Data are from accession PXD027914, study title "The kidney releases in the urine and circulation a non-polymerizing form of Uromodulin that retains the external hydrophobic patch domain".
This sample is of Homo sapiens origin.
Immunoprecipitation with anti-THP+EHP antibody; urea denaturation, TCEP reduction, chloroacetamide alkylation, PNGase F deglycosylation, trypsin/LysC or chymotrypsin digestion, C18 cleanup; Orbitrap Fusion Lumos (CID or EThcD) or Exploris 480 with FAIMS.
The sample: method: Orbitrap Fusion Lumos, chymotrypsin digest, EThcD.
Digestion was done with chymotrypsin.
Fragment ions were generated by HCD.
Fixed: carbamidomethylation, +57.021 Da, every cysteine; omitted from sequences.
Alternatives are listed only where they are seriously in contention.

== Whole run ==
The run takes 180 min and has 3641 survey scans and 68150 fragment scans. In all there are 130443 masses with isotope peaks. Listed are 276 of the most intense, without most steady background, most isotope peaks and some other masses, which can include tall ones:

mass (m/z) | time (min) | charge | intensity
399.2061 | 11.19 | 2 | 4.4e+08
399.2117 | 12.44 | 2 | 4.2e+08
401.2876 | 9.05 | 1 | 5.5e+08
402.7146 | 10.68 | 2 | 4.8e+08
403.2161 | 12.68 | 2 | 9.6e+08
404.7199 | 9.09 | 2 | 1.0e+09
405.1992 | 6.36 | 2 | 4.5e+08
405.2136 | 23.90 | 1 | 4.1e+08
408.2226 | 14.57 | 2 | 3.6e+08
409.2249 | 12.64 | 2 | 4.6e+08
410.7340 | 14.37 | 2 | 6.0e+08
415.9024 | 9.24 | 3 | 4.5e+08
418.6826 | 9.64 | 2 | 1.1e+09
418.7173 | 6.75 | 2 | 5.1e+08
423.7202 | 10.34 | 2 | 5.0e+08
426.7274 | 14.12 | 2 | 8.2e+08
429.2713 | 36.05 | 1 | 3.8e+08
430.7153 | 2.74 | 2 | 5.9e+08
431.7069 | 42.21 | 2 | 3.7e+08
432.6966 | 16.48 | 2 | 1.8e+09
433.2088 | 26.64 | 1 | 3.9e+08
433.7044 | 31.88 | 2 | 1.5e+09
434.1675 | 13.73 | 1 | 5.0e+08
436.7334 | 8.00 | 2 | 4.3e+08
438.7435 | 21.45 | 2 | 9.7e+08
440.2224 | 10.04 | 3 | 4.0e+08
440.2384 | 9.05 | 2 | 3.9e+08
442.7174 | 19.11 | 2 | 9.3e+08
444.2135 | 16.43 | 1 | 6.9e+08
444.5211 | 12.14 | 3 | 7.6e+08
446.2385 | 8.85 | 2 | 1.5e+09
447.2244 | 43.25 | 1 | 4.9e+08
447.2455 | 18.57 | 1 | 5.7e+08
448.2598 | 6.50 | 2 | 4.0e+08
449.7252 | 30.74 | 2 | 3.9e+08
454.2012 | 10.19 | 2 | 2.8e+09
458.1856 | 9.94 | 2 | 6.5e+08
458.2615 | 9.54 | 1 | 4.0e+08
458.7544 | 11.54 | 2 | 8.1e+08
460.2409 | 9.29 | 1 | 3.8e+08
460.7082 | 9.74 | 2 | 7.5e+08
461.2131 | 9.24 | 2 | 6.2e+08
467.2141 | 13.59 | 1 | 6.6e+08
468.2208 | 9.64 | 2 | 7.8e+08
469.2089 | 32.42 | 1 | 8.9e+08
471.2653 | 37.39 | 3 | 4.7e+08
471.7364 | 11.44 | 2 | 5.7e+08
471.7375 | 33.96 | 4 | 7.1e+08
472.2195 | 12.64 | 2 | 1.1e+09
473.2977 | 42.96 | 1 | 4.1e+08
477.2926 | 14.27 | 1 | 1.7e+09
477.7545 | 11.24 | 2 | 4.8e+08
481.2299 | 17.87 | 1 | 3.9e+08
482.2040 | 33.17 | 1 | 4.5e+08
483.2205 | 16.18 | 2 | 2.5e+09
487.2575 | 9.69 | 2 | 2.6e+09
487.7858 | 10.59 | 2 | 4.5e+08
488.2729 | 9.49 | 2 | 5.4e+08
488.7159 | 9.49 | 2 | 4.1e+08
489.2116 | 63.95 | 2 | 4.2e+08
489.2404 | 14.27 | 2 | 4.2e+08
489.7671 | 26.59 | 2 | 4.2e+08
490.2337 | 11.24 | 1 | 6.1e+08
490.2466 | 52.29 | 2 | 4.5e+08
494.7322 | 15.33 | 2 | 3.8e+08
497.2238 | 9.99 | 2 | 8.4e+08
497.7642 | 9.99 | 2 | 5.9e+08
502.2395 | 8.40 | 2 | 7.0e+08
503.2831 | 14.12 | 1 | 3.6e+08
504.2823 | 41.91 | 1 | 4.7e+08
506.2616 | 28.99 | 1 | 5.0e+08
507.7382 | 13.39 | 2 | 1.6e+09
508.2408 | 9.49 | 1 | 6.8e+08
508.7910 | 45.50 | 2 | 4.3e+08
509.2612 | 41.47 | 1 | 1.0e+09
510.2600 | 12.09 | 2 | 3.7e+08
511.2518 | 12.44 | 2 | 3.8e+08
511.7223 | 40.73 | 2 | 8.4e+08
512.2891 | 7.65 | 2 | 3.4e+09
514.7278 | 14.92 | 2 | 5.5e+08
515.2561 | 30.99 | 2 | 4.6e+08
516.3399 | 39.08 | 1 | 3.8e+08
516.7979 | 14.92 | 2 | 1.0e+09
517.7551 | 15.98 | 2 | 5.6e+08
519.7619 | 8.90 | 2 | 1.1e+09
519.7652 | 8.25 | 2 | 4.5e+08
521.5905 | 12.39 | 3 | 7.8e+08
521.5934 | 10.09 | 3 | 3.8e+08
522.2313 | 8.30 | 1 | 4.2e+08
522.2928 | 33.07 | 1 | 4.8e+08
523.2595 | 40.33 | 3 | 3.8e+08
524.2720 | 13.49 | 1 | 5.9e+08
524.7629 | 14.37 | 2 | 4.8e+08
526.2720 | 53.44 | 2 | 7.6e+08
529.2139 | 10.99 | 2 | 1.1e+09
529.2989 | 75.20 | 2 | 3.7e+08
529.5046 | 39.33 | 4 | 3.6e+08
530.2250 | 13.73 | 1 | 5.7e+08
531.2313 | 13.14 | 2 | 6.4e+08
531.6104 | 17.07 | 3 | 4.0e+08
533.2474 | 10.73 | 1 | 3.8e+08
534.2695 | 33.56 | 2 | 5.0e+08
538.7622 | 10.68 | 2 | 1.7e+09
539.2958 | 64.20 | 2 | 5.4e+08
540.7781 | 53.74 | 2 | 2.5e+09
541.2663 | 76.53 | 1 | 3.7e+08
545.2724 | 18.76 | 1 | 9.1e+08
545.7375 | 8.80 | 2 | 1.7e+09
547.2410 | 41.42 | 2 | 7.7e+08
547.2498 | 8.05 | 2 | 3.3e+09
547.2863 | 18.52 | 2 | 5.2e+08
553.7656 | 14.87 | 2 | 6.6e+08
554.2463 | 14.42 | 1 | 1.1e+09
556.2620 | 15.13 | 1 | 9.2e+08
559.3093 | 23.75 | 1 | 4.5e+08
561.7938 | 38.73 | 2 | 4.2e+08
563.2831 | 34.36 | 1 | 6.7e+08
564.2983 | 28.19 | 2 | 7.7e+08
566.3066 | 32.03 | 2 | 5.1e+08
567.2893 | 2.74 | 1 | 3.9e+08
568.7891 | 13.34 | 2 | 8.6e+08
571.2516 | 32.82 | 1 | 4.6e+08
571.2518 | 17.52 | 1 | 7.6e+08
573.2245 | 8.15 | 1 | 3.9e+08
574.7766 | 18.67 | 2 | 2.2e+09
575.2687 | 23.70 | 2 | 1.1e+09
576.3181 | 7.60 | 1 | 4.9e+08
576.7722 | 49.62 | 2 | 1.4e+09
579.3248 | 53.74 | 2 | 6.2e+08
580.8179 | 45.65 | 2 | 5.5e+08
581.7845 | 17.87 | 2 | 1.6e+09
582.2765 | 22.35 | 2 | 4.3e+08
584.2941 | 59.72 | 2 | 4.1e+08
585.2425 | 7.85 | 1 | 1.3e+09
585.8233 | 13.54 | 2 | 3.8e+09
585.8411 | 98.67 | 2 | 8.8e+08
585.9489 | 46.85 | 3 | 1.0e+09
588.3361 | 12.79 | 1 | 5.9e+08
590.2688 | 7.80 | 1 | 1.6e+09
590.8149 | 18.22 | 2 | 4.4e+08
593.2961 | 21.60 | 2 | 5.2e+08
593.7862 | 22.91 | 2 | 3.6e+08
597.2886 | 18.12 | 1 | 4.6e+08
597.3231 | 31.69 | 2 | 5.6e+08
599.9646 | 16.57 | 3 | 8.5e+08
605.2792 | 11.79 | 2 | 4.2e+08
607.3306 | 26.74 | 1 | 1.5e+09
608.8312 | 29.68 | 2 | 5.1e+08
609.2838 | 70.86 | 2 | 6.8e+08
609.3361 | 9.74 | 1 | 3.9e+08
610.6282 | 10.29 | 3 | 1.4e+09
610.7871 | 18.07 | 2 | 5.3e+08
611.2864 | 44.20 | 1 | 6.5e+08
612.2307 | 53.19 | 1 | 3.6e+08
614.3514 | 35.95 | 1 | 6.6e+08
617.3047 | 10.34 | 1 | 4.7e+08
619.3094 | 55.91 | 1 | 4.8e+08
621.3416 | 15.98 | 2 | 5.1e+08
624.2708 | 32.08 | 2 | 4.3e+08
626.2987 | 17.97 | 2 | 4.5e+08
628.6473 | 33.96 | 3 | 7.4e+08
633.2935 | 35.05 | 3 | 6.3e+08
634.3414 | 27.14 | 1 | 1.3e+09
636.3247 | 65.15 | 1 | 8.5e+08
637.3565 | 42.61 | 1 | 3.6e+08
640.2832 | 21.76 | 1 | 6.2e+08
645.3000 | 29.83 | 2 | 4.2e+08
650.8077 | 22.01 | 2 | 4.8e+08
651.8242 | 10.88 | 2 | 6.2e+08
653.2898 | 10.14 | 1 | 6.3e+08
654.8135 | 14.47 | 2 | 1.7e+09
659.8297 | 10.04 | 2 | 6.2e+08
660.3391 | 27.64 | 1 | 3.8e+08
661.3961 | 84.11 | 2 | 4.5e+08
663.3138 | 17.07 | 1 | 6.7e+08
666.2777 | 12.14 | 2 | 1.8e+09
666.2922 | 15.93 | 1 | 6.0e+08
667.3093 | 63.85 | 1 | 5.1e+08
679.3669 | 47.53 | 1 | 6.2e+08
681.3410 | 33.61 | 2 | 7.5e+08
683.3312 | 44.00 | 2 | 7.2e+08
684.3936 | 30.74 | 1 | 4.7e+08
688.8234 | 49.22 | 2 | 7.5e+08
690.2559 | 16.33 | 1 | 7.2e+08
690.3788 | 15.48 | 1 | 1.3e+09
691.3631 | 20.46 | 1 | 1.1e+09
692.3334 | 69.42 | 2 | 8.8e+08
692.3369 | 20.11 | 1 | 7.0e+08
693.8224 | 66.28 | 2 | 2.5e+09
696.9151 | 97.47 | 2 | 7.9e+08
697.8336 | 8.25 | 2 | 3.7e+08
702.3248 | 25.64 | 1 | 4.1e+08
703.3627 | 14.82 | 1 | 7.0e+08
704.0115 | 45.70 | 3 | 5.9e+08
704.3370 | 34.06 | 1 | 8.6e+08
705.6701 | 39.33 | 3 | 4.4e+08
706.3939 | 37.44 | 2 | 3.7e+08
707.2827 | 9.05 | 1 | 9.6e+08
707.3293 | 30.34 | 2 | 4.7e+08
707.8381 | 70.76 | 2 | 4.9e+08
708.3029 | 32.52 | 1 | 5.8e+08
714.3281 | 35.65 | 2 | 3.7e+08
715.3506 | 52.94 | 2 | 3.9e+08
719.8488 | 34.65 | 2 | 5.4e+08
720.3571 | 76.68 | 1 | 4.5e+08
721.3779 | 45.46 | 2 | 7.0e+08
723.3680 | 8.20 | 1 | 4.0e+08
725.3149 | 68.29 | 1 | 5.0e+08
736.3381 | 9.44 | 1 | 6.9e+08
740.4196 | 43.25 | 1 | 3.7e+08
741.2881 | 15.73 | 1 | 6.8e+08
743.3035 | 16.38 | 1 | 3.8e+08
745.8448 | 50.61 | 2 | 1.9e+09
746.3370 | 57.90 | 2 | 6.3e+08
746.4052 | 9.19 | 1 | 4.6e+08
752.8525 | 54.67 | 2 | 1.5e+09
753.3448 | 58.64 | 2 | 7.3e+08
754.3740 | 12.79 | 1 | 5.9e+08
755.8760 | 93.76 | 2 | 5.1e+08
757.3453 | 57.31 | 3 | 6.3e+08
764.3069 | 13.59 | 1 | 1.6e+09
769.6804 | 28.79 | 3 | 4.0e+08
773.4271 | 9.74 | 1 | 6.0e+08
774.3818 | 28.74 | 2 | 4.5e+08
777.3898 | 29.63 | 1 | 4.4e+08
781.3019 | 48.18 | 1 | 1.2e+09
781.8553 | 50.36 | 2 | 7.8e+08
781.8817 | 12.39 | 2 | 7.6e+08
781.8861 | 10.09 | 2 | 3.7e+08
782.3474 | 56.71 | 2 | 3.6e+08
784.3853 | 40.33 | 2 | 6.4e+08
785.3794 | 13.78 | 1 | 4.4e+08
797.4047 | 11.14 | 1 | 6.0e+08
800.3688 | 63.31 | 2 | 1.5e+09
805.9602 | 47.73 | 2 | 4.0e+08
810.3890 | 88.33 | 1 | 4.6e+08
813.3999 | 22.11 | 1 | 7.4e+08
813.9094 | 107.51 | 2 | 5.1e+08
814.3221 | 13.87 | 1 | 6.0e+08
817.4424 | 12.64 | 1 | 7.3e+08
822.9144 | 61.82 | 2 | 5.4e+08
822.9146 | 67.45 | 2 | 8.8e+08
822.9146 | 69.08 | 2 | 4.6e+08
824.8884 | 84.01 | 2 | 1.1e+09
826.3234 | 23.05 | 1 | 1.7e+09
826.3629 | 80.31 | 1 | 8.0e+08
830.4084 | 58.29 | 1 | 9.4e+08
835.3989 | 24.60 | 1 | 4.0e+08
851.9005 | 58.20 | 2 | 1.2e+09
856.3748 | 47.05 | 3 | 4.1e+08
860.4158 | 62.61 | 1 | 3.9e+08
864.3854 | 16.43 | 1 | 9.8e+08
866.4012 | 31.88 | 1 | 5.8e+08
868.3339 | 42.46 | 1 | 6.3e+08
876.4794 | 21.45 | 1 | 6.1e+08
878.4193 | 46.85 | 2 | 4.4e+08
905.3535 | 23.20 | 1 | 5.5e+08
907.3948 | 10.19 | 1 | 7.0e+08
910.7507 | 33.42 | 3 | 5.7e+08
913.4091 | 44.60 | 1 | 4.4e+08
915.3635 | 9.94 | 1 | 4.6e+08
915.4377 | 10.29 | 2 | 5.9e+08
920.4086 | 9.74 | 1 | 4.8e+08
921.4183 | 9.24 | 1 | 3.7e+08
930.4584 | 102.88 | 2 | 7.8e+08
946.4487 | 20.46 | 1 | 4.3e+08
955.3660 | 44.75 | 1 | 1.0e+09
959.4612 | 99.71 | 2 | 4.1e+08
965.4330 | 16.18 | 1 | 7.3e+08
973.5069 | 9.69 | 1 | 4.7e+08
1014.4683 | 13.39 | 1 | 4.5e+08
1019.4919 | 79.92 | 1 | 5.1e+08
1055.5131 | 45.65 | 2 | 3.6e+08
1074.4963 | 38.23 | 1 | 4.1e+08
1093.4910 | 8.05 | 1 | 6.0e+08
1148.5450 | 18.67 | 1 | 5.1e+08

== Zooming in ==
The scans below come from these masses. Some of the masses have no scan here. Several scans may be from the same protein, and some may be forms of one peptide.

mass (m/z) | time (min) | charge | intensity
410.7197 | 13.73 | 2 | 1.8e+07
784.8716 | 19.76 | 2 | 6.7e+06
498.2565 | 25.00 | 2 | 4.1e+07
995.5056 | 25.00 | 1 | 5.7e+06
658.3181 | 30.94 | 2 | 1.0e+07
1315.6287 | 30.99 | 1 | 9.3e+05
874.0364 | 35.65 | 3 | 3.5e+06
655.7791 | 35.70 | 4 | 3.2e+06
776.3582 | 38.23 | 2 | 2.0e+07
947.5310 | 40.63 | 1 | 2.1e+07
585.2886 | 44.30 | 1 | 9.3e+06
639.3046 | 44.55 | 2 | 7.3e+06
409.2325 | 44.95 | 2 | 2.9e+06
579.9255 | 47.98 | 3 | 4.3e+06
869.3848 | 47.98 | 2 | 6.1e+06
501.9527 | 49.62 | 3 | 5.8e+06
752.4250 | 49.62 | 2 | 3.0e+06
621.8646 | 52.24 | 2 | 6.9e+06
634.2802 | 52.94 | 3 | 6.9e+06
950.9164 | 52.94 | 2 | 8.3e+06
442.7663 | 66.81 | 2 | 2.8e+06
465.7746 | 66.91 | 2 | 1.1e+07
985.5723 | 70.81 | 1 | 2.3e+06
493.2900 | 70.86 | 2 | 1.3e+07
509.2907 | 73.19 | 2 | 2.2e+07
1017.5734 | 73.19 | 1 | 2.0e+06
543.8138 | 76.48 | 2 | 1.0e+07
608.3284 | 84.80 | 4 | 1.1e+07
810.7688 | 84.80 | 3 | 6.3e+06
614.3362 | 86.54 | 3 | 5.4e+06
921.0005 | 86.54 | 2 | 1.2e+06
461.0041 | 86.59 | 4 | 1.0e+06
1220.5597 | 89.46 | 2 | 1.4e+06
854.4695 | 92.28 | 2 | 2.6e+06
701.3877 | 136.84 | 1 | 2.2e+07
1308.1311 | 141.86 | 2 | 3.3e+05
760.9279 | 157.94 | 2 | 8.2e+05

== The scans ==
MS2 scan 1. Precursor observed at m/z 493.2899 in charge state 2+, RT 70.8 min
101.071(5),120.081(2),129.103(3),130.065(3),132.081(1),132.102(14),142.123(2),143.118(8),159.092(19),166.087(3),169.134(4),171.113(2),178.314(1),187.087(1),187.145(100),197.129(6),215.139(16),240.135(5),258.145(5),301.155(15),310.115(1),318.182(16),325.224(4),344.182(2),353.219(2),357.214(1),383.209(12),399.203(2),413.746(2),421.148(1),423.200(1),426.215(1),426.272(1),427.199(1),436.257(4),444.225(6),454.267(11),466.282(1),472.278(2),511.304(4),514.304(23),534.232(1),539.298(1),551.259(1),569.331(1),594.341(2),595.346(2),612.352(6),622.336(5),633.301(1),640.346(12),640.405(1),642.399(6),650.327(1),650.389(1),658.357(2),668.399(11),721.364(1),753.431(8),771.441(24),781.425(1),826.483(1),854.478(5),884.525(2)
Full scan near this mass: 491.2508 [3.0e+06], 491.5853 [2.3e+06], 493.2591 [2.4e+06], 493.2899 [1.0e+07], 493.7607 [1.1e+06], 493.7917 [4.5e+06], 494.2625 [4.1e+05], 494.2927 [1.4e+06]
Likeliest peptide: TIEKPVWL, probability 0.99
Marked peaks: 132.102 y1, 159.092 imm. W, 187.145 a2, 197.129 b2-H2O, 215.139 b2, 240.135 int. EK-H2O, 258.145 int. EK, 318.182 y2, 325.224 int. KPV, 344.182 b3, 383.209 int. PVW, 454.267 b4-H2O, 472.278 b4, 511.304 int. KPVW, 514.304 y4, 569.331 b5, 640.405 a6, 642.399 y5, 650.389 b6-H2O, 668.399 b6, 753.431 y6-H2O, 771.441 y6, 826.483 a7, 854.478 b7, 884.525 y7

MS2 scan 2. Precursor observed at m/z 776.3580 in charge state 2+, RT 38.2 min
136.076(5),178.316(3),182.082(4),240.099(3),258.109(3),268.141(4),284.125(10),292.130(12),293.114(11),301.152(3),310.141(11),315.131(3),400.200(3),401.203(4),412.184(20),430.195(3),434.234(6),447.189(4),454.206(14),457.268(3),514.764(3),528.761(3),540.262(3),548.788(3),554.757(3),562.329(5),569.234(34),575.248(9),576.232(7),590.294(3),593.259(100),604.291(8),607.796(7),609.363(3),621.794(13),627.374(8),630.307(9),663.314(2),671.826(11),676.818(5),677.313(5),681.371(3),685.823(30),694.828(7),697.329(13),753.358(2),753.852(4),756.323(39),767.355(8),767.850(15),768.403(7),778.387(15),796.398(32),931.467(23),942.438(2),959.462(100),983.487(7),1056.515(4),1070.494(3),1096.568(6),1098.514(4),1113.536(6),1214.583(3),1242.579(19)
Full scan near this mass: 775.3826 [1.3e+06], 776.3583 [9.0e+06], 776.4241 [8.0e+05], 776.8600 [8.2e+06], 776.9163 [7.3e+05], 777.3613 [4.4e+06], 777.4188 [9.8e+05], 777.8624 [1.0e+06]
Likeliest peptide: [Gln->pyro-Glu]-QRADDKVYPGEQY, probability 0.99
Marked peaks: 136.076 imm. Y, 182.082 y1, 240.099 int. EQ-H2O, 258.109 int. EQ, 268.141 b2, 284.125 int. PGE, 292.130 y2-H2O, 293.114 y2-NH3, 310.141 y2, 315.131 int. GEQ, 412.184 int. PGEQ, 430.195 int. ADDK, 447.189 int. YPGE, 454.206 b4, 528.761 b9++, 569.234 b5, 575.248 y5-H2O, 576.232 y5-NH3, 593.259 y5, 621.794 b11++, 676.818 b12-H2O++, 677.313 b12-NH3++, 685.823 b12++, 697.329 b6, 756.323 y6, 767.355 parent-H2O++, 767.850 parent-NH3++, 768.403 a7, 778.387 b7-H2O, 796.398 b7, 931.467 a8, 942.438 b8-NH3, 959.462 b8, 983.487 y8, 1056.515 b9, 1098.514 y9, 1113.536 b10, 1214.583 a11, 1242.579 b11

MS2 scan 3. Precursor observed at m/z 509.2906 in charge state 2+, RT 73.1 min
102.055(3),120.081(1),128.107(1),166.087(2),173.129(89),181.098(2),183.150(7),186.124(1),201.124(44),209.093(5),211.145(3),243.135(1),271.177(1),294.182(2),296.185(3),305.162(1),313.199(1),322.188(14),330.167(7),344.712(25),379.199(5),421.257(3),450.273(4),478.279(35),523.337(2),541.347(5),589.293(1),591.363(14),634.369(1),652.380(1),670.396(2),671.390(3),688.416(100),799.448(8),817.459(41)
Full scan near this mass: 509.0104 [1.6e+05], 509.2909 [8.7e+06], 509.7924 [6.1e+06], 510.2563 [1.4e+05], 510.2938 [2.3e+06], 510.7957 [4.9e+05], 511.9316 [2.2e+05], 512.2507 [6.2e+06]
Likeliest peptide: SIEPIGVRF, probability 0.99
Marked peaks: 102.055 imm. E, 120.081 imm. F, 166.087 y1, 173.129 a2, 183.150 int. PI-CO, 201.124 b2, 211.145 int. PI, 243.135 int. IE, 296.185 y5++, 305.162 y2-NH3, 313.199 int. GVR, 322.188 y2, 330.167 b3, 344.712 y6++, 421.257 y3, 478.279 y4, 523.337 int. PIGVR, 591.363 y5, 671.390 y6-NH3, 688.416 y6, 799.448 y7-H2O, 817.459 y7

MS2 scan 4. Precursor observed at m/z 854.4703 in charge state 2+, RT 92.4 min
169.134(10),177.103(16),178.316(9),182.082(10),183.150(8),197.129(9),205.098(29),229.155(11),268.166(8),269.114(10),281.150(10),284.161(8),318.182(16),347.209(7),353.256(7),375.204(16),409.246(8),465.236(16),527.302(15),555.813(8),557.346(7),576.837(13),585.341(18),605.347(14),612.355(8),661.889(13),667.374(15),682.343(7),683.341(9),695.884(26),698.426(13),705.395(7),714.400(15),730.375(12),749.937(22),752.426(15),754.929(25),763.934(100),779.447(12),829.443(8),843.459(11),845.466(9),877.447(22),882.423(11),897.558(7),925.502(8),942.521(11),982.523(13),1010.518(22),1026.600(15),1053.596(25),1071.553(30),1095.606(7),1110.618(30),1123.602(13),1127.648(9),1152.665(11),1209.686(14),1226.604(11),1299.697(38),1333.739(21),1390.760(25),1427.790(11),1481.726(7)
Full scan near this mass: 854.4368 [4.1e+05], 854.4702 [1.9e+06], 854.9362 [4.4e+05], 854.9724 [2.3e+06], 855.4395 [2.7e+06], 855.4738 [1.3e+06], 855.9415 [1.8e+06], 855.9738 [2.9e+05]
Likeliest peptide: GFLGPIIKAETGDKVY, probability 0.99
Marked peaks: 177.103 a2, 182.082 y1, 205.098 b2, 268.166 int. LGP, 281.150 y2, 318.182 b3, 347.209 a4, 375.204 b4, 409.246 y3, 555.813 b11-NH3++, 557.346 a6, 585.341 b6, 667.374 y12++, 682.343 y6, 695.884 y13++, 698.426 b7, 705.395 b14-H2O++, 714.400 b14++, 752.426 y14++, 754.929 b15-H2O++, 763.934 b15++, 845.466 parent-H2O++, 882.423 y8, 897.558 b9, 1010.518 y9, 1026.600 b10, 1110.618 b11-NH3, 1123.602 y10, 1127.648 b11, 1299.697 b13, 1333.739 y12, 1390.760 y13, 1427.790 b14

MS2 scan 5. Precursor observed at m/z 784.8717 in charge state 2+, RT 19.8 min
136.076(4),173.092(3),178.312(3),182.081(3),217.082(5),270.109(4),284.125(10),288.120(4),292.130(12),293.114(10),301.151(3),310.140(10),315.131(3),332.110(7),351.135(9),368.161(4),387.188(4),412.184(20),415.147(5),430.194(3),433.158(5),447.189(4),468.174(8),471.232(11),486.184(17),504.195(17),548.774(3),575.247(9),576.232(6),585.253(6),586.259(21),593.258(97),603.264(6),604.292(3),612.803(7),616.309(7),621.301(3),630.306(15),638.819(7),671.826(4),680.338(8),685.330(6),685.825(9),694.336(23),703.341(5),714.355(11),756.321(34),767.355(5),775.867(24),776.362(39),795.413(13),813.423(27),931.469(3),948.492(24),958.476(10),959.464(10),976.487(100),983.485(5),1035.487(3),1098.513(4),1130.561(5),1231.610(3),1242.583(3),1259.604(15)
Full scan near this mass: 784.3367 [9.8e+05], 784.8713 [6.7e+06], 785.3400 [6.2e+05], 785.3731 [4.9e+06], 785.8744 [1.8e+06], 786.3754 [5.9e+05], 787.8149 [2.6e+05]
Against scan 2, this peptide measures about 17.03 Da heavier. Shared peaks include that scan's y1, y2, y5, y6, y8 and y9. Shifted by that mass: scan 2's b4 to 471.232, b5 to 586.259, b6 to 714.355, b7 to 813.423, b8 to 976.487.
Likeliest peptide: QRADDKVYPGEQY, probability 0.99
Marked peaks: 136.076 imm. Y, 182.081 y1, 284.125 int. PGE, 292.130 y2-H2O, 293.114 y2-NH3, 310.140 y2, 315.131 int. GEQ, 412.184 int. PGEQ, 430.194 int. ADDK, 447.189 int. YPGE, 471.232 b4, 575.247 y5-H2O, 576.232 y5-NH3, 586.259 b5, 593.258 y5, 621.301 b11-H2O++, 630.306 b11++, 685.330 b12-H2O++, 685.825 b12-NH3++, 694.336 b12++, 714.355 b6, 756.321 y6, 775.867 parent-H2O++, 776.362 parent-NH3++, 795.413 b7-H2O, 813.423 b7, 948.492 a8, 958.476 b8-H2O, 959.464 b8-NH3, 976.487 b8, 983.485 y8, 1098.513 y9, 1130.561 b10, 1231.610 a11, 1242.583 b11-NH3, 1259.604 b11

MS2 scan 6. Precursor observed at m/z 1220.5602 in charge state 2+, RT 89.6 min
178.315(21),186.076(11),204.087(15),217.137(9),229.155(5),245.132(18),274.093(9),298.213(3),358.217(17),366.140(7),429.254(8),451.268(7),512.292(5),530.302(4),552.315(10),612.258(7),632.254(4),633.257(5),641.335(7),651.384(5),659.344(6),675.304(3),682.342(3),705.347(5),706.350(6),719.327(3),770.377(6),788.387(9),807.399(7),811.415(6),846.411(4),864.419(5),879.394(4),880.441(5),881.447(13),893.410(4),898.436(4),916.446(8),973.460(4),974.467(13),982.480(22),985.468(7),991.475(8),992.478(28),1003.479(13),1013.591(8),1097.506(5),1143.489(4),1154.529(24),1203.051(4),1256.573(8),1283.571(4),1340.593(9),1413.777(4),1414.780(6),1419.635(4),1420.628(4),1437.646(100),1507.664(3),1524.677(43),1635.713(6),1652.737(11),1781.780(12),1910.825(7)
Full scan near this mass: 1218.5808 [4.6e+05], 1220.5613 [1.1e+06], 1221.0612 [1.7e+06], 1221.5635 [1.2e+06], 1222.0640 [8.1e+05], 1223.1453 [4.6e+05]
Likeliest peptide: MLLATEEQSPGEGDGNCVTRIY, probability 0.99
Marked peaks: 217.137 a2, 245.132 b2, 298.213 int. LLA, 358.217 b3, 429.254 b4, 451.268 y3, 512.292 b5-H2O, 530.302 b5, 552.315 y4, 641.335 b6-H2O, 651.384 y5, 659.344 b6, 719.327 y13++, 770.377 b7-H2O, 788.387 b7, 811.415 y6, 898.436 b8-H2O, 916.446 b8, 982.480 y8, 985.468 b9-H2O, 1003.479 b9, 1097.506 y9, 1154.529 y10, 1283.571 y11, 1340.593 y12, 1419.635 y13-H2O, 1420.628 y13-NH3, 1437.646 y13, 1507.664 y14-NH3, 1524.677 y14, 1635.713 y15-NH3, 1652.737 y15, 1781.780 y16, 1910.825 y17

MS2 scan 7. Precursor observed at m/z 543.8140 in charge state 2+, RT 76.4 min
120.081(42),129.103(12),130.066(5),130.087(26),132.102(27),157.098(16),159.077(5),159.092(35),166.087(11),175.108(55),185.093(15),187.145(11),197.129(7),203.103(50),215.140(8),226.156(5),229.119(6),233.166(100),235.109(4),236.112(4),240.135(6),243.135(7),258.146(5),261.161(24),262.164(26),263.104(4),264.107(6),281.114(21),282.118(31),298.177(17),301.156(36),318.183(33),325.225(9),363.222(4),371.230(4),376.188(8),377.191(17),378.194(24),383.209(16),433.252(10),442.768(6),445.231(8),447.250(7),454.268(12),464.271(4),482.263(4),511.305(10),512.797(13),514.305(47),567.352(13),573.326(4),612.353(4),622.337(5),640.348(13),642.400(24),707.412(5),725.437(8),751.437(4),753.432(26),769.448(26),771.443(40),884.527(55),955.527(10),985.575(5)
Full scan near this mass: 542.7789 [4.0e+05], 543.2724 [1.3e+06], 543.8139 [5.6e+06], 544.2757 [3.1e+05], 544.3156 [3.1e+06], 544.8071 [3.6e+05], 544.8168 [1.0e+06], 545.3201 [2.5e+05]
Relative to scan 1, the neutral mass is about 101.05 Da heavier. Recurring here: scan 1's y1, y2, y4, y5, y6 and y7. Moved by the same mass: that scan's b3 to 445.231 (b4 here), b4 to 573.326 (b5 here), b6 to 769.448 (b7 here), b7 to 955.527 (b8 here).
Likeliest peptide: TTIEKPVWL, probability 0.99
Marked peaks: 132.102 y1, 159.092 imm. W, 175.108 a2, 185.093 b2-H2O, 187.145 int. TI-CO, 197.129 int. PV, 203.103 b2, 215.140 int. TI, 226.156 int. KP, 240.135 int. EK-H2O, 243.135 int. IE, 258.146 int. EK, 298.177 b3-H2O, 318.183 y2, 325.225 int. KPV, 371.230 int. IEK, 383.209 int. PVW, 442.768 y7++, 445.231 b4, 454.268 int. EKPV, 511.305 int. KPVW, 514.305 y4, 573.326 b5, 642.400 y5, 751.437 b7-H2O, 753.432 y6-H2O, 769.448 b7, 771.443 y6, 884.527 y7, 955.527 b8, 985.575 y8

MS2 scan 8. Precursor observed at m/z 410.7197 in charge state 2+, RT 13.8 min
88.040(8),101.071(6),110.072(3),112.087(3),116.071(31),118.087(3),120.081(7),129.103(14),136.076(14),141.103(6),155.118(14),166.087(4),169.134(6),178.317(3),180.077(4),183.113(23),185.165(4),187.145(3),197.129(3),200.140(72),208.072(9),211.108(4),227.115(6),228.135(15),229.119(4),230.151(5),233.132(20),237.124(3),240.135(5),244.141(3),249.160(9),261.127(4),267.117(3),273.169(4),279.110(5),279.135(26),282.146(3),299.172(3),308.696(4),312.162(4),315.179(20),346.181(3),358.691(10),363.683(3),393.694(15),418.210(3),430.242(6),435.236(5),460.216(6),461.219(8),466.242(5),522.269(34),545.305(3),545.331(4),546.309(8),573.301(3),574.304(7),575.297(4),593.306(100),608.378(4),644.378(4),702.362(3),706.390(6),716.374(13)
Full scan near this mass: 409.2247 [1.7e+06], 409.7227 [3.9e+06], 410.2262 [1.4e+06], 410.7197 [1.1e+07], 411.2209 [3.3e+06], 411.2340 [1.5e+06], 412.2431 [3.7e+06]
Likeliest peptide: NLASRPY, probability 0.99
Marked peaks: 112.087 imm. R-NH3, 136.076 imm. Y, 200.140 a2, 211.108 b2-NH3, 228.135 b2, 244.141 int. SR, 279.135 y2, 282.146 b3-NH3, 299.172 b3, 315.179 int. ASR, 418.210 y3-NH3, 435.236 y3, 522.269 y4, 575.297 y5-H2O, 593.306 y5, 706.390 y6

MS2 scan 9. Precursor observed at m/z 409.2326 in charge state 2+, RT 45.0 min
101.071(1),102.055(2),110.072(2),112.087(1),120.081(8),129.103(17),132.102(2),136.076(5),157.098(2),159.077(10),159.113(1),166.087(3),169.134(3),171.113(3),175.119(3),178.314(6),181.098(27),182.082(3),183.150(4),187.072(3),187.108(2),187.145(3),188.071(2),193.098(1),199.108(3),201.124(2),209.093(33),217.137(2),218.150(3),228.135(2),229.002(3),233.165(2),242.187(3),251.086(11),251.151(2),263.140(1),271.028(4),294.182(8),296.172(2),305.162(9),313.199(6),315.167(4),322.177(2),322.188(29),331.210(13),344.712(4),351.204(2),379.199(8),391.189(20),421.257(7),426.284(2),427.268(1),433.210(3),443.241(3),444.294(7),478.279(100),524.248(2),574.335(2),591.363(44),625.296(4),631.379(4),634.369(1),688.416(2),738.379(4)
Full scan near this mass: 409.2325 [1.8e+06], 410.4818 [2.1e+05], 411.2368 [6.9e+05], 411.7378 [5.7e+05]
Compared with scan 3, the neutral mass is about 200.12 Da lighter. Recurring here: scan 3's y1, y2, y3, y4, y5, y6 and y6++.
Likeliest peptide: EPIGVRF, probability 0.99
Marked peaks: 102.055 a1, 112.087 imm. R-NH3, 120.081 imm. F, 129.103 int. GV-CO, 157.098 int. GV, 166.087 y1, 171.113 int. IG, 199.108 a2, 209.093 b2-H2O, 305.162 y2-NH3, 313.199 int. GVR, 322.177 b3-H2O, 322.188 y2, 344.712 y6++, 379.199 b4-H2O, 421.257 y3, 426.284 int. IGVR, 478.279 y4, 574.335 y5-NH3, 591.363 y5, 634.369 b6-H2O, 688.416 y6

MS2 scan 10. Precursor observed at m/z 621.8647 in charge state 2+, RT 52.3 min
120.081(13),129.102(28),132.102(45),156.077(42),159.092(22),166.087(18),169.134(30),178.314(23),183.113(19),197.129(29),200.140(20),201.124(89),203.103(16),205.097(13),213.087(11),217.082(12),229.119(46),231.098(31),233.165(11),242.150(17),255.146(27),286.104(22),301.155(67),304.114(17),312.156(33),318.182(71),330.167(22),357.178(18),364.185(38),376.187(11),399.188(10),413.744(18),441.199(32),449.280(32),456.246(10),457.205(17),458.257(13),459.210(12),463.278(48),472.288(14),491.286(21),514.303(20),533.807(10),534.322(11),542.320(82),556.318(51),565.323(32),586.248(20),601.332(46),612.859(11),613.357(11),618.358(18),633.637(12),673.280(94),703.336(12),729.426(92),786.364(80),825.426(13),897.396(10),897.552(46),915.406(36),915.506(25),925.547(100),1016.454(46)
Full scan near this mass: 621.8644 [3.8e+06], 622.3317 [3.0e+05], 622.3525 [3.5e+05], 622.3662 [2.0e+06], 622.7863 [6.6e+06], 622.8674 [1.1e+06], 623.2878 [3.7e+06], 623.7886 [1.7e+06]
Against scan 7, the neutral mass is about 156.10 Da heavier. The peaks in common include that scan's y1, y2 and y4. Shifted by that mass: scan 7's b4 to 601.332 (b5 here), b5 to 729.426 (b6 here), b7 to 925.547 (b8 here).
Likeliest peptide: RTTIEKPVWL, probability 0.99
Marked peaks: 132.102 y1, 159.092 imm. W, 318.182 y2, 413.744 b7++, 463.278 b8++, 472.288 b4, 514.303 y4, 556.318 b9++, 601.332 b5, 612.859 parent-H2O++, 613.357 parent-NH3++, 729.426 b6, 897.552 a8, 925.547 b8

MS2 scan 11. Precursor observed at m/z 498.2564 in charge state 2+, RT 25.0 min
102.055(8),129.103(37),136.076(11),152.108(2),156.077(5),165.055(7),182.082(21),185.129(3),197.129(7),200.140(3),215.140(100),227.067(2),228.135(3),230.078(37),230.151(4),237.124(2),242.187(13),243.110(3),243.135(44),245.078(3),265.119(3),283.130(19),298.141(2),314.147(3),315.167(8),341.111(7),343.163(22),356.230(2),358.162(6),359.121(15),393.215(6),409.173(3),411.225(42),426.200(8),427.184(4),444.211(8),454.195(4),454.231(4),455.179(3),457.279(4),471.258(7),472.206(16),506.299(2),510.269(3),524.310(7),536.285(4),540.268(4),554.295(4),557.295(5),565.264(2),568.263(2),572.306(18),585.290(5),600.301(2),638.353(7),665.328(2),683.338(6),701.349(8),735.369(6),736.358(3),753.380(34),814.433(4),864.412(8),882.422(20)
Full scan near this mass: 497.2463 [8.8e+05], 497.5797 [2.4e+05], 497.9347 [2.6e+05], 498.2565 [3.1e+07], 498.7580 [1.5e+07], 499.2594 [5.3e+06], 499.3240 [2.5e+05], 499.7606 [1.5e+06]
Likeliest peptide: LEDNIKTY, probability 0.99
Marked peaks: 102.055 imm. E, 136.076 imm. Y, 182.082 y1, 200.140 int. NI-CO, 215.140 a2, 227.067 int. ED-H2O, 228.135 int. NI, 230.078 int. DN, 230.151 int. KT, 242.187 int. IK, 243.135 b2, 245.078 int. ED, 265.119 y2-H2O, 283.130 y2, 341.111 int. EDN-H2O, 343.163 int. DNI, 356.230 int. NIK, 358.162 b3, 359.121 int. EDN, 393.215 y3-H2O, 411.225 y3, 444.211 a4, 454.195 b4-H2O, 455.179 b4-NH3, 457.279 int. NIKT, 471.258 int. DNIK, 472.206 b4, 506.299 y4-H2O, 524.310 y4, 557.295 a5, 568.263 b5-NH3, 585.290 b5, 638.353 y5, 735.369 y6-H2O, 736.358 y6-NH3, 753.380 y6, 814.433 b7, 864.412 y7-H2O, 882.422 y7

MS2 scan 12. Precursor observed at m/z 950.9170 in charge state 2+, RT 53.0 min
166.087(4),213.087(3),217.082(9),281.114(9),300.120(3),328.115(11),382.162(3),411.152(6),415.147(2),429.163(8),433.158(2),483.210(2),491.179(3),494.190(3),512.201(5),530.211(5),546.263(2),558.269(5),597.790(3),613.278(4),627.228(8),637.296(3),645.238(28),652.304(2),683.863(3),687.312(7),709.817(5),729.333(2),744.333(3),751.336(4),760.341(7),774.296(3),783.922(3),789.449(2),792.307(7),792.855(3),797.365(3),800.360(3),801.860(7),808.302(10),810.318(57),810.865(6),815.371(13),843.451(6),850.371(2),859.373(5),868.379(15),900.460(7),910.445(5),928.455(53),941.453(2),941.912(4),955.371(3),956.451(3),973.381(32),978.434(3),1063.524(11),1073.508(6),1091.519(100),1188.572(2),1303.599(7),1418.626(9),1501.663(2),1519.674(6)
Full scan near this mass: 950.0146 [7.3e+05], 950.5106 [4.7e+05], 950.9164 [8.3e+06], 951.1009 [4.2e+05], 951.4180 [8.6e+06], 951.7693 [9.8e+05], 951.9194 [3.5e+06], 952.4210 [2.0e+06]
Likeliest peptide: YKEHEGAIYPDN[Deamidated]TTDF, probability 0.99
Marked peaks: 166.087 y1, 213.087 int. PD, 217.082 int. N[Deamidated]T, 281.114 y2, 328.115 int. PDN[Deamidated], 382.162 y3, 429.163 int. PDN[Deamidated]T, 433.158 int. DN[Deamidated]TT, 483.210 y4, 491.179 int. YPDN[Deamidated], 530.211 int. PDN[Deamidated]TT, 546.263 b9++, 558.269 b4, 645.238 int. PDN[Deamidated]TTD, 652.304 b11++, 687.312 b5, 709.817 b12++, 744.333 b6, 751.336 b13-H2O++, 760.341 b13++, 792.307 y7-H2O, 797.365 b7-H2O, 801.860 b14-H2O++, 810.318 y7, 810.865 b14++, 815.371 b7, 859.373 b15-H2O++, 868.379 b15++, 900.460 a8, 910.445 b8-H2O, 928.455 b8, 941.912 parent-H2O++, 955.371 y8-H2O, 973.381 y8, 1063.524 a9, 1073.508 b9-H2O, 1091.519 b9, 1188.572 b10, 1303.599 b11, 1418.626 b12, 1501.663 b13-H2O, 1519.674 b13

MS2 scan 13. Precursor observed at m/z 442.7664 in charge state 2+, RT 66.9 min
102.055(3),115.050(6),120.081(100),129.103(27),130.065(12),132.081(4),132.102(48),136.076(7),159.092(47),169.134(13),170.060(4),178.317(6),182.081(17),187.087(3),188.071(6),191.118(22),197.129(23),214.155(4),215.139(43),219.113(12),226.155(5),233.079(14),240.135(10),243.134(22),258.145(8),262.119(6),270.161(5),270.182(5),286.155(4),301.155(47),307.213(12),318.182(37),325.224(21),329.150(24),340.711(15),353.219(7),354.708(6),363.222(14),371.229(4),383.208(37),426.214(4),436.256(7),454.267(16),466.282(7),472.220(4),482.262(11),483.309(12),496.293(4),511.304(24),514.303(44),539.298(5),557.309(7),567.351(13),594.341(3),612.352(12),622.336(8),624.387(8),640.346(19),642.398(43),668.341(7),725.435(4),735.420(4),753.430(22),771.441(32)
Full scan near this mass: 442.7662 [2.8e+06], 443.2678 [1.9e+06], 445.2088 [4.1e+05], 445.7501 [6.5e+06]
Compared with scan 1, this peptide measures about 101.05 Da lighter. The peaks in common include scan 1's y1, y2, y4, y5 and y6. Shifted by that mass: scan 1's b3 to 243.134 (b2 here), b4 to 371.229 (b3 here), b6 to 567.351 (b5 here), b7 to 753.430 (b6 here).
Likeliest peptide: IEKPVWL, probability 0.99
Marked peaks: 102.055 imm. E, 132.102 y1, 159.092 imm. W, 215.139 a2, 243.134 b2, 318.182 y2, 325.224 int. KPV, 353.219 b3-H2O, 371.229 b3, 383.208 int. PVW, 454.267 int. EKPV, 496.293 y4-H2O, 511.304 int. KPVW, 514.303 y4, 567.351 b5, 642.398 y5, 725.435 a6, 735.420 b6-H2O, 753.430 b6, 771.441 y6

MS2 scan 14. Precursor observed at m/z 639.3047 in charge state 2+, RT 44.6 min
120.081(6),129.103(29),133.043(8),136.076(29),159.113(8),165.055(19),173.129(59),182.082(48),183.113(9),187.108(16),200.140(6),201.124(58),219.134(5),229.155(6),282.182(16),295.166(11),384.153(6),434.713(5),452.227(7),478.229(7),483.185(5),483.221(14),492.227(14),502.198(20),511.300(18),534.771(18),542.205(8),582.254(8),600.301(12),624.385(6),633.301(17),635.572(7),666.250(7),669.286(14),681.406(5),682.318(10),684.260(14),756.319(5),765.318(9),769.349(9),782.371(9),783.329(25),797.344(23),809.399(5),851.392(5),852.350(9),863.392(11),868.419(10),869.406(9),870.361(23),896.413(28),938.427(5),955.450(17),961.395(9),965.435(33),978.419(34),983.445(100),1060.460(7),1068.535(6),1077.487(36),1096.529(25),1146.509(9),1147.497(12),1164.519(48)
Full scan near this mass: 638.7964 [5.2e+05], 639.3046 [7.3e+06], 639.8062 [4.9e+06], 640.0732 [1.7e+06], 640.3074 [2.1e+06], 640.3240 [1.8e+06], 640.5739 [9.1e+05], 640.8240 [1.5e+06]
Likeliest peptide: ISVDTEHSNIY, probability 0.99
Marked peaks: 136.076 imm. Y, 159.113 int. SV-CO, 173.129 a2, 182.082 y1, 183.113 b2-H2O, 187.108 int. SV, 201.124 b2, 282.182 b3-H2O, 295.166 y2, 452.227 int. HSNI, 478.229 y4-H2O, 483.185 int. DTEH, 483.221 b9-H2O++, 492.227 b9++, 633.301 y5, 782.371 b7, 851.392 b8-H2O, 863.392 y7, 869.406 b8, 955.450 a9, 961.395 y8-NH3, 965.435 b9-H2O, 978.419 y8, 983.445 b9, 1060.460 y9-NH3, 1068.535 a10, 1077.487 y9, 1096.529 b10, 1146.509 y10-H2O, 1147.497 y10-NH3, 1164.519 y10

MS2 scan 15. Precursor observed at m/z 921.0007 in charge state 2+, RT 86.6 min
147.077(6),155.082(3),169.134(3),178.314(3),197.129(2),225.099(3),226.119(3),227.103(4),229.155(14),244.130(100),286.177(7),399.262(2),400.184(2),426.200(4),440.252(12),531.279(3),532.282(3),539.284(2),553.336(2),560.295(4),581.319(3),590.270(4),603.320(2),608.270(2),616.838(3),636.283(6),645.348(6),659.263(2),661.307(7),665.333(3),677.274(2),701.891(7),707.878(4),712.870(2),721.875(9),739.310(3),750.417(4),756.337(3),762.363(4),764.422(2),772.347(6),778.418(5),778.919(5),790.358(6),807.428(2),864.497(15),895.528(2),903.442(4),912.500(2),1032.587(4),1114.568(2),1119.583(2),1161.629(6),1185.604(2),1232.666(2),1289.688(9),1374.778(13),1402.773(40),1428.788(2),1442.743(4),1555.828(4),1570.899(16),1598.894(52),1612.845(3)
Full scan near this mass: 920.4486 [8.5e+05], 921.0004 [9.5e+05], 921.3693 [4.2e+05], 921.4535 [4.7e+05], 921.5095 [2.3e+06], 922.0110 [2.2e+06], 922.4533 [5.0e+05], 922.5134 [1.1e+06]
Likeliest peptide: HSHIDAPKDIASGLIGPL, probability 0.99
Marked peaks: 225.099 b2, 229.155 y2, 286.177 y3, 399.262 y4, 590.270 b5, 661.307 b6, 665.333 b13++, 712.870 b14-H2O++, 721.875 b14++, 778.418 b15++, 778.919 b15++ isotope, 1114.568 b10, 1185.604 b11, 1442.743 b14, 1555.828 b15, 1598.894 y16-H2O, 1612.845 b16

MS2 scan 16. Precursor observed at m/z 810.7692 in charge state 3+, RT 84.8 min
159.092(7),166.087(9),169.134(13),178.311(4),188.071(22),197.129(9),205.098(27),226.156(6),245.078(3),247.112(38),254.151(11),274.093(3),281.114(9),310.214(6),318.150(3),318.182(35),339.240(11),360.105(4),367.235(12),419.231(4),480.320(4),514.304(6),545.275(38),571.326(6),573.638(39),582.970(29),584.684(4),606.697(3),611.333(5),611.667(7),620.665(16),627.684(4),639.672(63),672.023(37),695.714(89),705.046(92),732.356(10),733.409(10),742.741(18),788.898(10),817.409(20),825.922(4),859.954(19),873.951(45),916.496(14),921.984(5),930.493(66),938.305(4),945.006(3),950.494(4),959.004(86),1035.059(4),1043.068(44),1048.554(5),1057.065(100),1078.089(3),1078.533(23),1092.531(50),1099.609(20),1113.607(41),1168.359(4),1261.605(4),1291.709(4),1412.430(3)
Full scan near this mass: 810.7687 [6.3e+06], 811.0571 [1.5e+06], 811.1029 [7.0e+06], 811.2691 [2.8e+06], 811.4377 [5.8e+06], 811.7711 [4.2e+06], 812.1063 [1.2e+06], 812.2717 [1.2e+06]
Likeliest peptide: TNRKERGPEEEHLGILGPVIW, probability 0.90
Marked peaks: 159.092 imm. W, 205.098 y1, 254.151 int. GPV, 310.214 int. PVI, 318.182 y2, 367.235 int. LGPV, 514.304 y4, 571.326 y5, 611.333 b5-H2O, 732.356 b12++, 788.898 b13++, 817.409 b14++, 873.951 b15++, 921.984 b16-NH3++, 930.493 b16++, 950.494 b17-NH3++, 959.004 b17++, 1048.554 b19-NH3++, 1057.065 b19++, 1113.607 b20++

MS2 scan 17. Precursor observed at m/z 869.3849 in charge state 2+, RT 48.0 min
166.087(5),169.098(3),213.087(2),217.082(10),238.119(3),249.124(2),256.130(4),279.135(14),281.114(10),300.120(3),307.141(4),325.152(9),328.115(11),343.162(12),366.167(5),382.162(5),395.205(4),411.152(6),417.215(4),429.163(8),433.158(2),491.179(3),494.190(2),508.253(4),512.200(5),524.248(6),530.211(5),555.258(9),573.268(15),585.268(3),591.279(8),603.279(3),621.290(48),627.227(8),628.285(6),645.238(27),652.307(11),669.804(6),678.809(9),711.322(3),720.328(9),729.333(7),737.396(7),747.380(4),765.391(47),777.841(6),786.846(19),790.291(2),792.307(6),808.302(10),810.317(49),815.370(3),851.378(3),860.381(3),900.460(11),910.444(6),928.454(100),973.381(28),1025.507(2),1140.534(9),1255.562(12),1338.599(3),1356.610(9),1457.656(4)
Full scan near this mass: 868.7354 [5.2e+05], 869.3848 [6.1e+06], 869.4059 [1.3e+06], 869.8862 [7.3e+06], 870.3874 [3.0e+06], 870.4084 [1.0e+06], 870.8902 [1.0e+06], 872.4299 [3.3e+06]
Compared with scan 12, this peptide measures about 163.06 Da lighter. The peaks in common include that scan's y1, y2, y3, y7 and y8. Moved by the same mass: that scan's b4 to 395.205 (b3 here), b5 to 524.248 (b4 here), b7 to 652.307 (b6 here), b8 to 765.391 (b7 here), b9 to 928.454 (b8 here).
Likeliest peptide: KEHEGAIYPDN[Deamidated]TTDF, probability 0.99
Marked peaks: 166.087 y1, 213.087 int. PD, 217.082 int. N[Deamidated]T, 281.114 y2, 328.115 int. PDN[Deamidated], 382.162 y3, 395.205 b3, 429.163 int. PDN[Deamidated]T, 433.158 int. DN[Deamidated]TT, 491.179 int. YPDN[Deamidated], 524.248 b4, 530.211 int. PDN[Deamidated]TT, 628.285 b11++, 645.238 int. PDN[Deamidated]TTD, 652.307 b6, 669.804 b12-H2O++, 678.809 b12++, 720.328 b13-H2O++, 729.333 b13++, 737.396 a7, 747.380 b7-H2O, 765.391 b7, 777.841 b14-H2O++, 786.846 b14++, 792.307 y7-H2O, 810.317 y7, 860.381 parent-H2O++, 900.460 a8, 910.444 b8-H2O, 928.454 b8, 973.381 y8, 1025.507 b9, 1140.534 b10, 1255.562 b11, 1338.599 b12-H2O, 1356.610 b12, 1457.656 b13

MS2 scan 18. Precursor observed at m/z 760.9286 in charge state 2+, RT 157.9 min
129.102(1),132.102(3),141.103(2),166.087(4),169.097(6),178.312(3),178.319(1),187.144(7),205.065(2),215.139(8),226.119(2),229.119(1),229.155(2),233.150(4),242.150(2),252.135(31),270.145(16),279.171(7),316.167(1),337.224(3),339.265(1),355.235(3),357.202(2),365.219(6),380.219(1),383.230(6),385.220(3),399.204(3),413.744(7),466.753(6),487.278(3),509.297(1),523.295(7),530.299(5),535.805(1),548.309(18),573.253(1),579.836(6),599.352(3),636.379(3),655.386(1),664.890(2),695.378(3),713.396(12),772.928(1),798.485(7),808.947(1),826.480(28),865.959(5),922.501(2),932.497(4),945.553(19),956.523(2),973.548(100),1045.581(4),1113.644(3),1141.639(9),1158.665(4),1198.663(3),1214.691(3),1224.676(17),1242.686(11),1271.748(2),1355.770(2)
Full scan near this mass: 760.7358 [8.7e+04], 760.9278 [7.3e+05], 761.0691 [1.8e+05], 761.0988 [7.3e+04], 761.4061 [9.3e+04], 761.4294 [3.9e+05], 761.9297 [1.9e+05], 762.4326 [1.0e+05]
Likeliest peptide: RIDTINLFPATLF, probability 0.99
Marked peaks: 141.103 int. PA-CO, 166.087 y1, 169.097 int. PA, 187.144 int. TI-CO, 215.139 int. TI, 229.119 int. ID, 252.135 int. PAT-H2O, 270.145 int. PAT, 279.171 y2, 316.167 int. FPA, 357.202 b6++, 380.219 y3, 383.230 int. PATL, 385.220 b3, 413.744 b7++, 487.278 b8++, 530.299 y5-H2O, 535.805 b9++, 548.309 y5, 599.352 b5, 695.378 y6, 713.396 b6, 798.485 a7, 826.480 b7, 922.501 y8, 945.553 a8, 956.523 b8-NH3, 973.548 b8, 1113.644 a10, 1141.639 b10, 1214.691 a11, 1224.676 b11-H2O, 1242.686 b11, 1355.770 b12

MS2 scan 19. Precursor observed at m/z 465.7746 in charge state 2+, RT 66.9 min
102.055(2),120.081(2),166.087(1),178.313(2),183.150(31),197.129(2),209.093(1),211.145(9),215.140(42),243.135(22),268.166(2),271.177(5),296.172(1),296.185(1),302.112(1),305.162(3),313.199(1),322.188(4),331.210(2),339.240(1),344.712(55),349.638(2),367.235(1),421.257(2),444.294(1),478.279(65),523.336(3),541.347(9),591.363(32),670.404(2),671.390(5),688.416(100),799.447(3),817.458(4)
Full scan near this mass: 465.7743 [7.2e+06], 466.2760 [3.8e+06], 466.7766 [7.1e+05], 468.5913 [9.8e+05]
Relative to scan 3, the neutral mass is about 87.03 Da lighter. Recurring here: scan 3's y2, y3, y4, y5, y5++, y6, y6++ and y7. Moved by the same mass: scan 3's b3 to 243.135 (b2 here).
Likeliest peptide: IEPIGVRF, probability 0.99
Marked peaks: 102.055 imm. E, 120.081 imm. F, 166.087 y1, 183.150 int. PI-CO, 211.145 int. PI, 215.140 a2, 243.135 b2, 268.166 int. PIG, 296.185 y5++, 305.162 y2-NH3, 313.199 int. GVR, 322.188 y2, 344.712 y6++, 367.235 int. PIGV, 421.257 y3, 478.279 y4, 523.336 int. PIGVR, 591.363 y5, 671.390 y6-NH3, 688.416 y6, 799.447 y7-H2O, 817.458 y7

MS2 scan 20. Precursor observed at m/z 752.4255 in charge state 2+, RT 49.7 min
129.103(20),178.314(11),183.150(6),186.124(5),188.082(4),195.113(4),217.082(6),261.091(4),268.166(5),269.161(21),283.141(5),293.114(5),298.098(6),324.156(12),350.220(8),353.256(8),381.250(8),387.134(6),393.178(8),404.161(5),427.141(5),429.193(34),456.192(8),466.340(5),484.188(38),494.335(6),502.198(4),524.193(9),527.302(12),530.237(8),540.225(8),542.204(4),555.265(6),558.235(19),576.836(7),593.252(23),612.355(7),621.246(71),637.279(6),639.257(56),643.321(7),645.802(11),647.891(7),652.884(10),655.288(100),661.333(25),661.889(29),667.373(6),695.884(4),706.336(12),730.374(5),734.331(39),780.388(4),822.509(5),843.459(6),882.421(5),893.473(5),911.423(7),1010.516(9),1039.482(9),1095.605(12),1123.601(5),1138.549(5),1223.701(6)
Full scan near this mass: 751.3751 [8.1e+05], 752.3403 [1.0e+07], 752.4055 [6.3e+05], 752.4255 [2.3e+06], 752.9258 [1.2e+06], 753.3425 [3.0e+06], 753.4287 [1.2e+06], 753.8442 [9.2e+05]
Relative to scan 4, the neutral mass is about 204.09 Da lighter. The peaks in common include that scan's y8, y9, y10, y12++ and y13++. Shifted by that mass: scan 4's b6 to 381.250 (b4 here), b7 to 494.335 (b5 here), b10 to 822.509 (b8 here), b13 to 1095.605 (b11 here), b14 to 1223.701 (b12 here).
Likeliest peptide: LGPIIKAETGDKVY, probability 0.90
Marked peaks: 268.166 b3, 353.256 a4, 381.250 b4, 466.340 a5, 494.335 b5, 612.355 b12++, 652.884 b13-H2O++, 661.889 b13++, 667.373 y12++, 695.884 y13++, 822.509 b8, 882.421 y8, 1010.516 y9, 1095.605 b11, 1123.601 y10, 1223.701 b12

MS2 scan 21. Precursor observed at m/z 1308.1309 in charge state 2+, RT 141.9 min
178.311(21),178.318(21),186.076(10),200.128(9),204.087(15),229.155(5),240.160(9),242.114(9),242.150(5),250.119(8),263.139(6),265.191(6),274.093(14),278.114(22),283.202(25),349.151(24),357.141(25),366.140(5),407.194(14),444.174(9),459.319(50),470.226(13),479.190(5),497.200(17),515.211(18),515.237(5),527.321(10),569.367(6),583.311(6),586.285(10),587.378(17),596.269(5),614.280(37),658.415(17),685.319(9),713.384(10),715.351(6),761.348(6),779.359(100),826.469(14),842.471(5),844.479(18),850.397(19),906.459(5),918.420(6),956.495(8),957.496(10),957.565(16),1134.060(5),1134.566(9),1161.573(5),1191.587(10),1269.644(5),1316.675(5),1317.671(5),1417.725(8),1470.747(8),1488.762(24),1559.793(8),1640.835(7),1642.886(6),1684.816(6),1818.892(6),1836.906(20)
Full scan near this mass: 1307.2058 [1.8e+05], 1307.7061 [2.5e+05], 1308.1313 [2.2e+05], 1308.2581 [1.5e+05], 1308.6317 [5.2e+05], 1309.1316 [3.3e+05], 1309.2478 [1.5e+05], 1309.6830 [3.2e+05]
Likeliest peptide: NYAPSGIDIFTKEN[Deamidated]LTAPGSDSAVF, probability 0.55; else other, probability 0.45
Marked peaks: 242.114 int. PSG, 250.119 a2, 278.114 b2, 349.151 b3, 357.141 int. PGSD, 444.174 int. PGSDS, 470.226 int. PSGID, 515.211 int. PGSDSA, 583.311 int. PSGIDI, 761.348 y8-H2O, 779.359 y8, 850.397 y9, 1134.060 y22++, 1134.566 y22++ isotope, 1684.816 y16, 1818.892 b17-H2O, 1836.906 b17

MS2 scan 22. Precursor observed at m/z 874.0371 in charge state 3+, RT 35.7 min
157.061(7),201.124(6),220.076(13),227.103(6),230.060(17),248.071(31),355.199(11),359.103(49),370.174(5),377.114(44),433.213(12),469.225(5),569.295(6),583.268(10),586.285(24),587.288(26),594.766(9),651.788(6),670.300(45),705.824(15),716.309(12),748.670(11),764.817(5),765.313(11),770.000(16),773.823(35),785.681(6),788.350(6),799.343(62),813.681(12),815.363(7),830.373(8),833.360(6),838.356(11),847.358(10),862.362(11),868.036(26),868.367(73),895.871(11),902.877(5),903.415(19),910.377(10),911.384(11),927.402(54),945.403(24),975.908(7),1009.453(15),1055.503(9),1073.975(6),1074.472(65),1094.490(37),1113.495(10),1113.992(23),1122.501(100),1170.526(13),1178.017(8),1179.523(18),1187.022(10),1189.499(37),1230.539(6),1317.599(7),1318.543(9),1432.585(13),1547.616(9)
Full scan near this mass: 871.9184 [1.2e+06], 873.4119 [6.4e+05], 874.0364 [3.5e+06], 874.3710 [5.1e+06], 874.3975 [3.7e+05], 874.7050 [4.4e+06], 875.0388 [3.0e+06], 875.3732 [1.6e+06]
Likeliest peptide: CSEPEKVDKDNEDFQESNRMY, probability 0.99
Marked peaks: 220.076 a2, 227.103 int. EP, 230.060 b2-H2O, 248.071 b2, 355.199 int. PEK, 359.103 b3-H2O, 377.114 b3, 469.225 y3, 569.295 int. PEKVD, 583.268 y4, 594.766 b10++, 651.788 b11++, 670.300 y5, 716.309 b12++, 748.670 y18+++, 764.817 b13-H2O++, 765.313 b13-NH3++, 773.823 b13++, 799.343 y6, 830.373 b7, 838.356 y13++, 847.358 b14++, 868.036 parent-H2O+++, 868.367 parent-NH3+++, 895.871 y14++, 902.877 b15-NH3++, 910.377 y7-NH3, 911.384 b15++, 927.402 y7, 945.403 b8, 975.908 b16++, 1009.453 y16++, 1073.975 y17++, 1074.472 y8, 1113.495 y18-H2O++, 1113.992 y18-NH3++, 1122.501 y18++, 1178.017 y19-H2O++, 1187.022 y19++, 1189.499 y9, 1230.539 y20++, 1318.543 y10, 1432.585 y11, 1547.616 y12

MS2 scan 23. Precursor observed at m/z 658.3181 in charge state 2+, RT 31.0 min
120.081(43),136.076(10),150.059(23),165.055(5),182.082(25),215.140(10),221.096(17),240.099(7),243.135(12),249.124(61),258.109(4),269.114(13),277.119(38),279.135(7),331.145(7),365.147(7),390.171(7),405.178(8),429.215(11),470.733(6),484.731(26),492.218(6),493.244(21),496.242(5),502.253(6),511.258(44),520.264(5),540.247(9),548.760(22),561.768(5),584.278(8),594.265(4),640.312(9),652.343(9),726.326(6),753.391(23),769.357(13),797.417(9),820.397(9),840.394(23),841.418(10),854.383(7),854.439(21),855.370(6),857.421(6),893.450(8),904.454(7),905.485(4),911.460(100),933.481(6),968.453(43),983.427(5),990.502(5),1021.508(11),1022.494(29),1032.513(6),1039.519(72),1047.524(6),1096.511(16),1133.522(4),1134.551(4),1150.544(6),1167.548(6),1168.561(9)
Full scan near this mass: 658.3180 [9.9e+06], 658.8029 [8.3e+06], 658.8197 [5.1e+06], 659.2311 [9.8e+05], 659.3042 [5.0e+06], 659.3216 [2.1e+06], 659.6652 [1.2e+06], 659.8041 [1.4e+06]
Likeliest peptide: FEQGTTRIGGSY, probability 0.99
Marked peaks: 120.081 imm. F, 136.076 imm. Y, 182.082 y1, 240.099 int. EQ-H2O, 249.124 a2, 258.109 int. EQ, 269.114 y2, 277.119 b2, 365.147 y4-H2O, 405.178 b3, 496.242 y5, 511.258 y10-H2O++, 520.264 y10++, 652.343 y6, 753.391 y7, 820.397 b7, 854.439 y8, 893.450 y9-H2O, 905.485 a8, 911.460 y9, 933.481 b8, 990.502 b9, 1021.508 y10-H2O, 1022.494 y10-NH3, 1039.519 y10, 1047.524 b10, 1134.551 b11, 1150.544 y11-H2O, 1168.561 y11

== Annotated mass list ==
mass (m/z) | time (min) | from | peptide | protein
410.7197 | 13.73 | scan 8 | NLASRPY | CP (or a close relative)
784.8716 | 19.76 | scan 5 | QRADDKVYPGEQY | CP
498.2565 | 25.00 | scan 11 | LEDNIKTY | CP
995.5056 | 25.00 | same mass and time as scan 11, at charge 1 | LEDNIKTY | CP
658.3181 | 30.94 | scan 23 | FEQGTTRIGGSY | CP
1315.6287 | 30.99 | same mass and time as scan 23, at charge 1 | FEQGTTRIGGSY | CP
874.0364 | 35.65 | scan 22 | CSEPEKVDKDNEDFQESNRMY | CP
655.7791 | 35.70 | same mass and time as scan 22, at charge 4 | CSEPEKVDKDNEDFQESNRMY | CP
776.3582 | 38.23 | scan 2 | [Gln->pyro-Glu]-QRADDKVYPGEQY | CP
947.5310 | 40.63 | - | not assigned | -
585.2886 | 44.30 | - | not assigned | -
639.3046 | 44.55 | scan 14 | ISVDTEHSNIY | CP
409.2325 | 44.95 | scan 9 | EPIGVRF | CP
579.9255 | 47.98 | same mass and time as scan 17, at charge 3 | KEHEGAIYPDN[Deamidated]TTDF | CP
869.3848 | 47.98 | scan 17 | KEHEGAIYPDN[Deamidated]TTDF | CP
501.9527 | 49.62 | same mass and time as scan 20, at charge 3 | LGPIIKAETGDKVY | CP
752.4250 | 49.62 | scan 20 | LGPIIKAETGDKVY | CP
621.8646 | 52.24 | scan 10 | RTTIEKPVWL | CP
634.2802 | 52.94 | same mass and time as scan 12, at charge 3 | YKEHEGAIYPDN[Deamidated]TTDF | CP
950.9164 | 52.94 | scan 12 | YKEHEGAIYPDN[Deamidated]TTDF | CP
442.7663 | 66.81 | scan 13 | IEKPVWL | CP
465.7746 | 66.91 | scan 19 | IEPIGVRF | CP
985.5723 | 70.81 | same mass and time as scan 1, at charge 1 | TIEKPVWL | CP
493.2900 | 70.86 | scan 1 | TIEKPVWL | CP
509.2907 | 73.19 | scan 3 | SIEPIGVRF | CP
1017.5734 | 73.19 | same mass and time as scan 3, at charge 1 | SIEPIGVRF | CP
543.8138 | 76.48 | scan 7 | TTIEKPVWL | CP
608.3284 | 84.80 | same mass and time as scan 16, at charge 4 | TNRKERGPEEEHLGILGPVIW | CP
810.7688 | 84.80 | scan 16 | TNRKERGPEEEHLGILGPVIW | CP
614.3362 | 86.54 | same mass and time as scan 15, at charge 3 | HSHIDAPKDIASGLIGPL | CP
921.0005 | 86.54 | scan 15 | HSHIDAPKDIASGLIGPL | CP
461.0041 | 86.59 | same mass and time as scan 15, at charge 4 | HSHIDAPKDIASGLIGPL | CP
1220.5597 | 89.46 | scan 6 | MLLATEEQSPGEGDGNCVTRIY | CP
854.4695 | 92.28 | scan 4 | GFLGPIIKAETGDKVY | CP
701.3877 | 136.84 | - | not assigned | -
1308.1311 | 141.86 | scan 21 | NYAPSGIDIFTKEN[Deamidated]LTAPGSDSAVF (uncertain) | CP, if the peptide is right
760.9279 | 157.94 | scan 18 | RIDTINLFPATLF | CP

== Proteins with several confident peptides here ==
- Scans 1, 2, 3, 4, 5, 6, 7, 8, 9, 10, 11, 12, 13, 14, 15, 16, 17, 18, 19, 20, 22 and 23: 21 peptides of Ceruloplasmin (CP, P00450). These scans cover residues 45-55, 81-106, 111-117, 127-155, 158-197, 232-260, 310-322, 409-420, 434-454 and 474-482 of its 1065 residues. 1 of the peptides could also come from a close relative. Scan 21 may belong here too.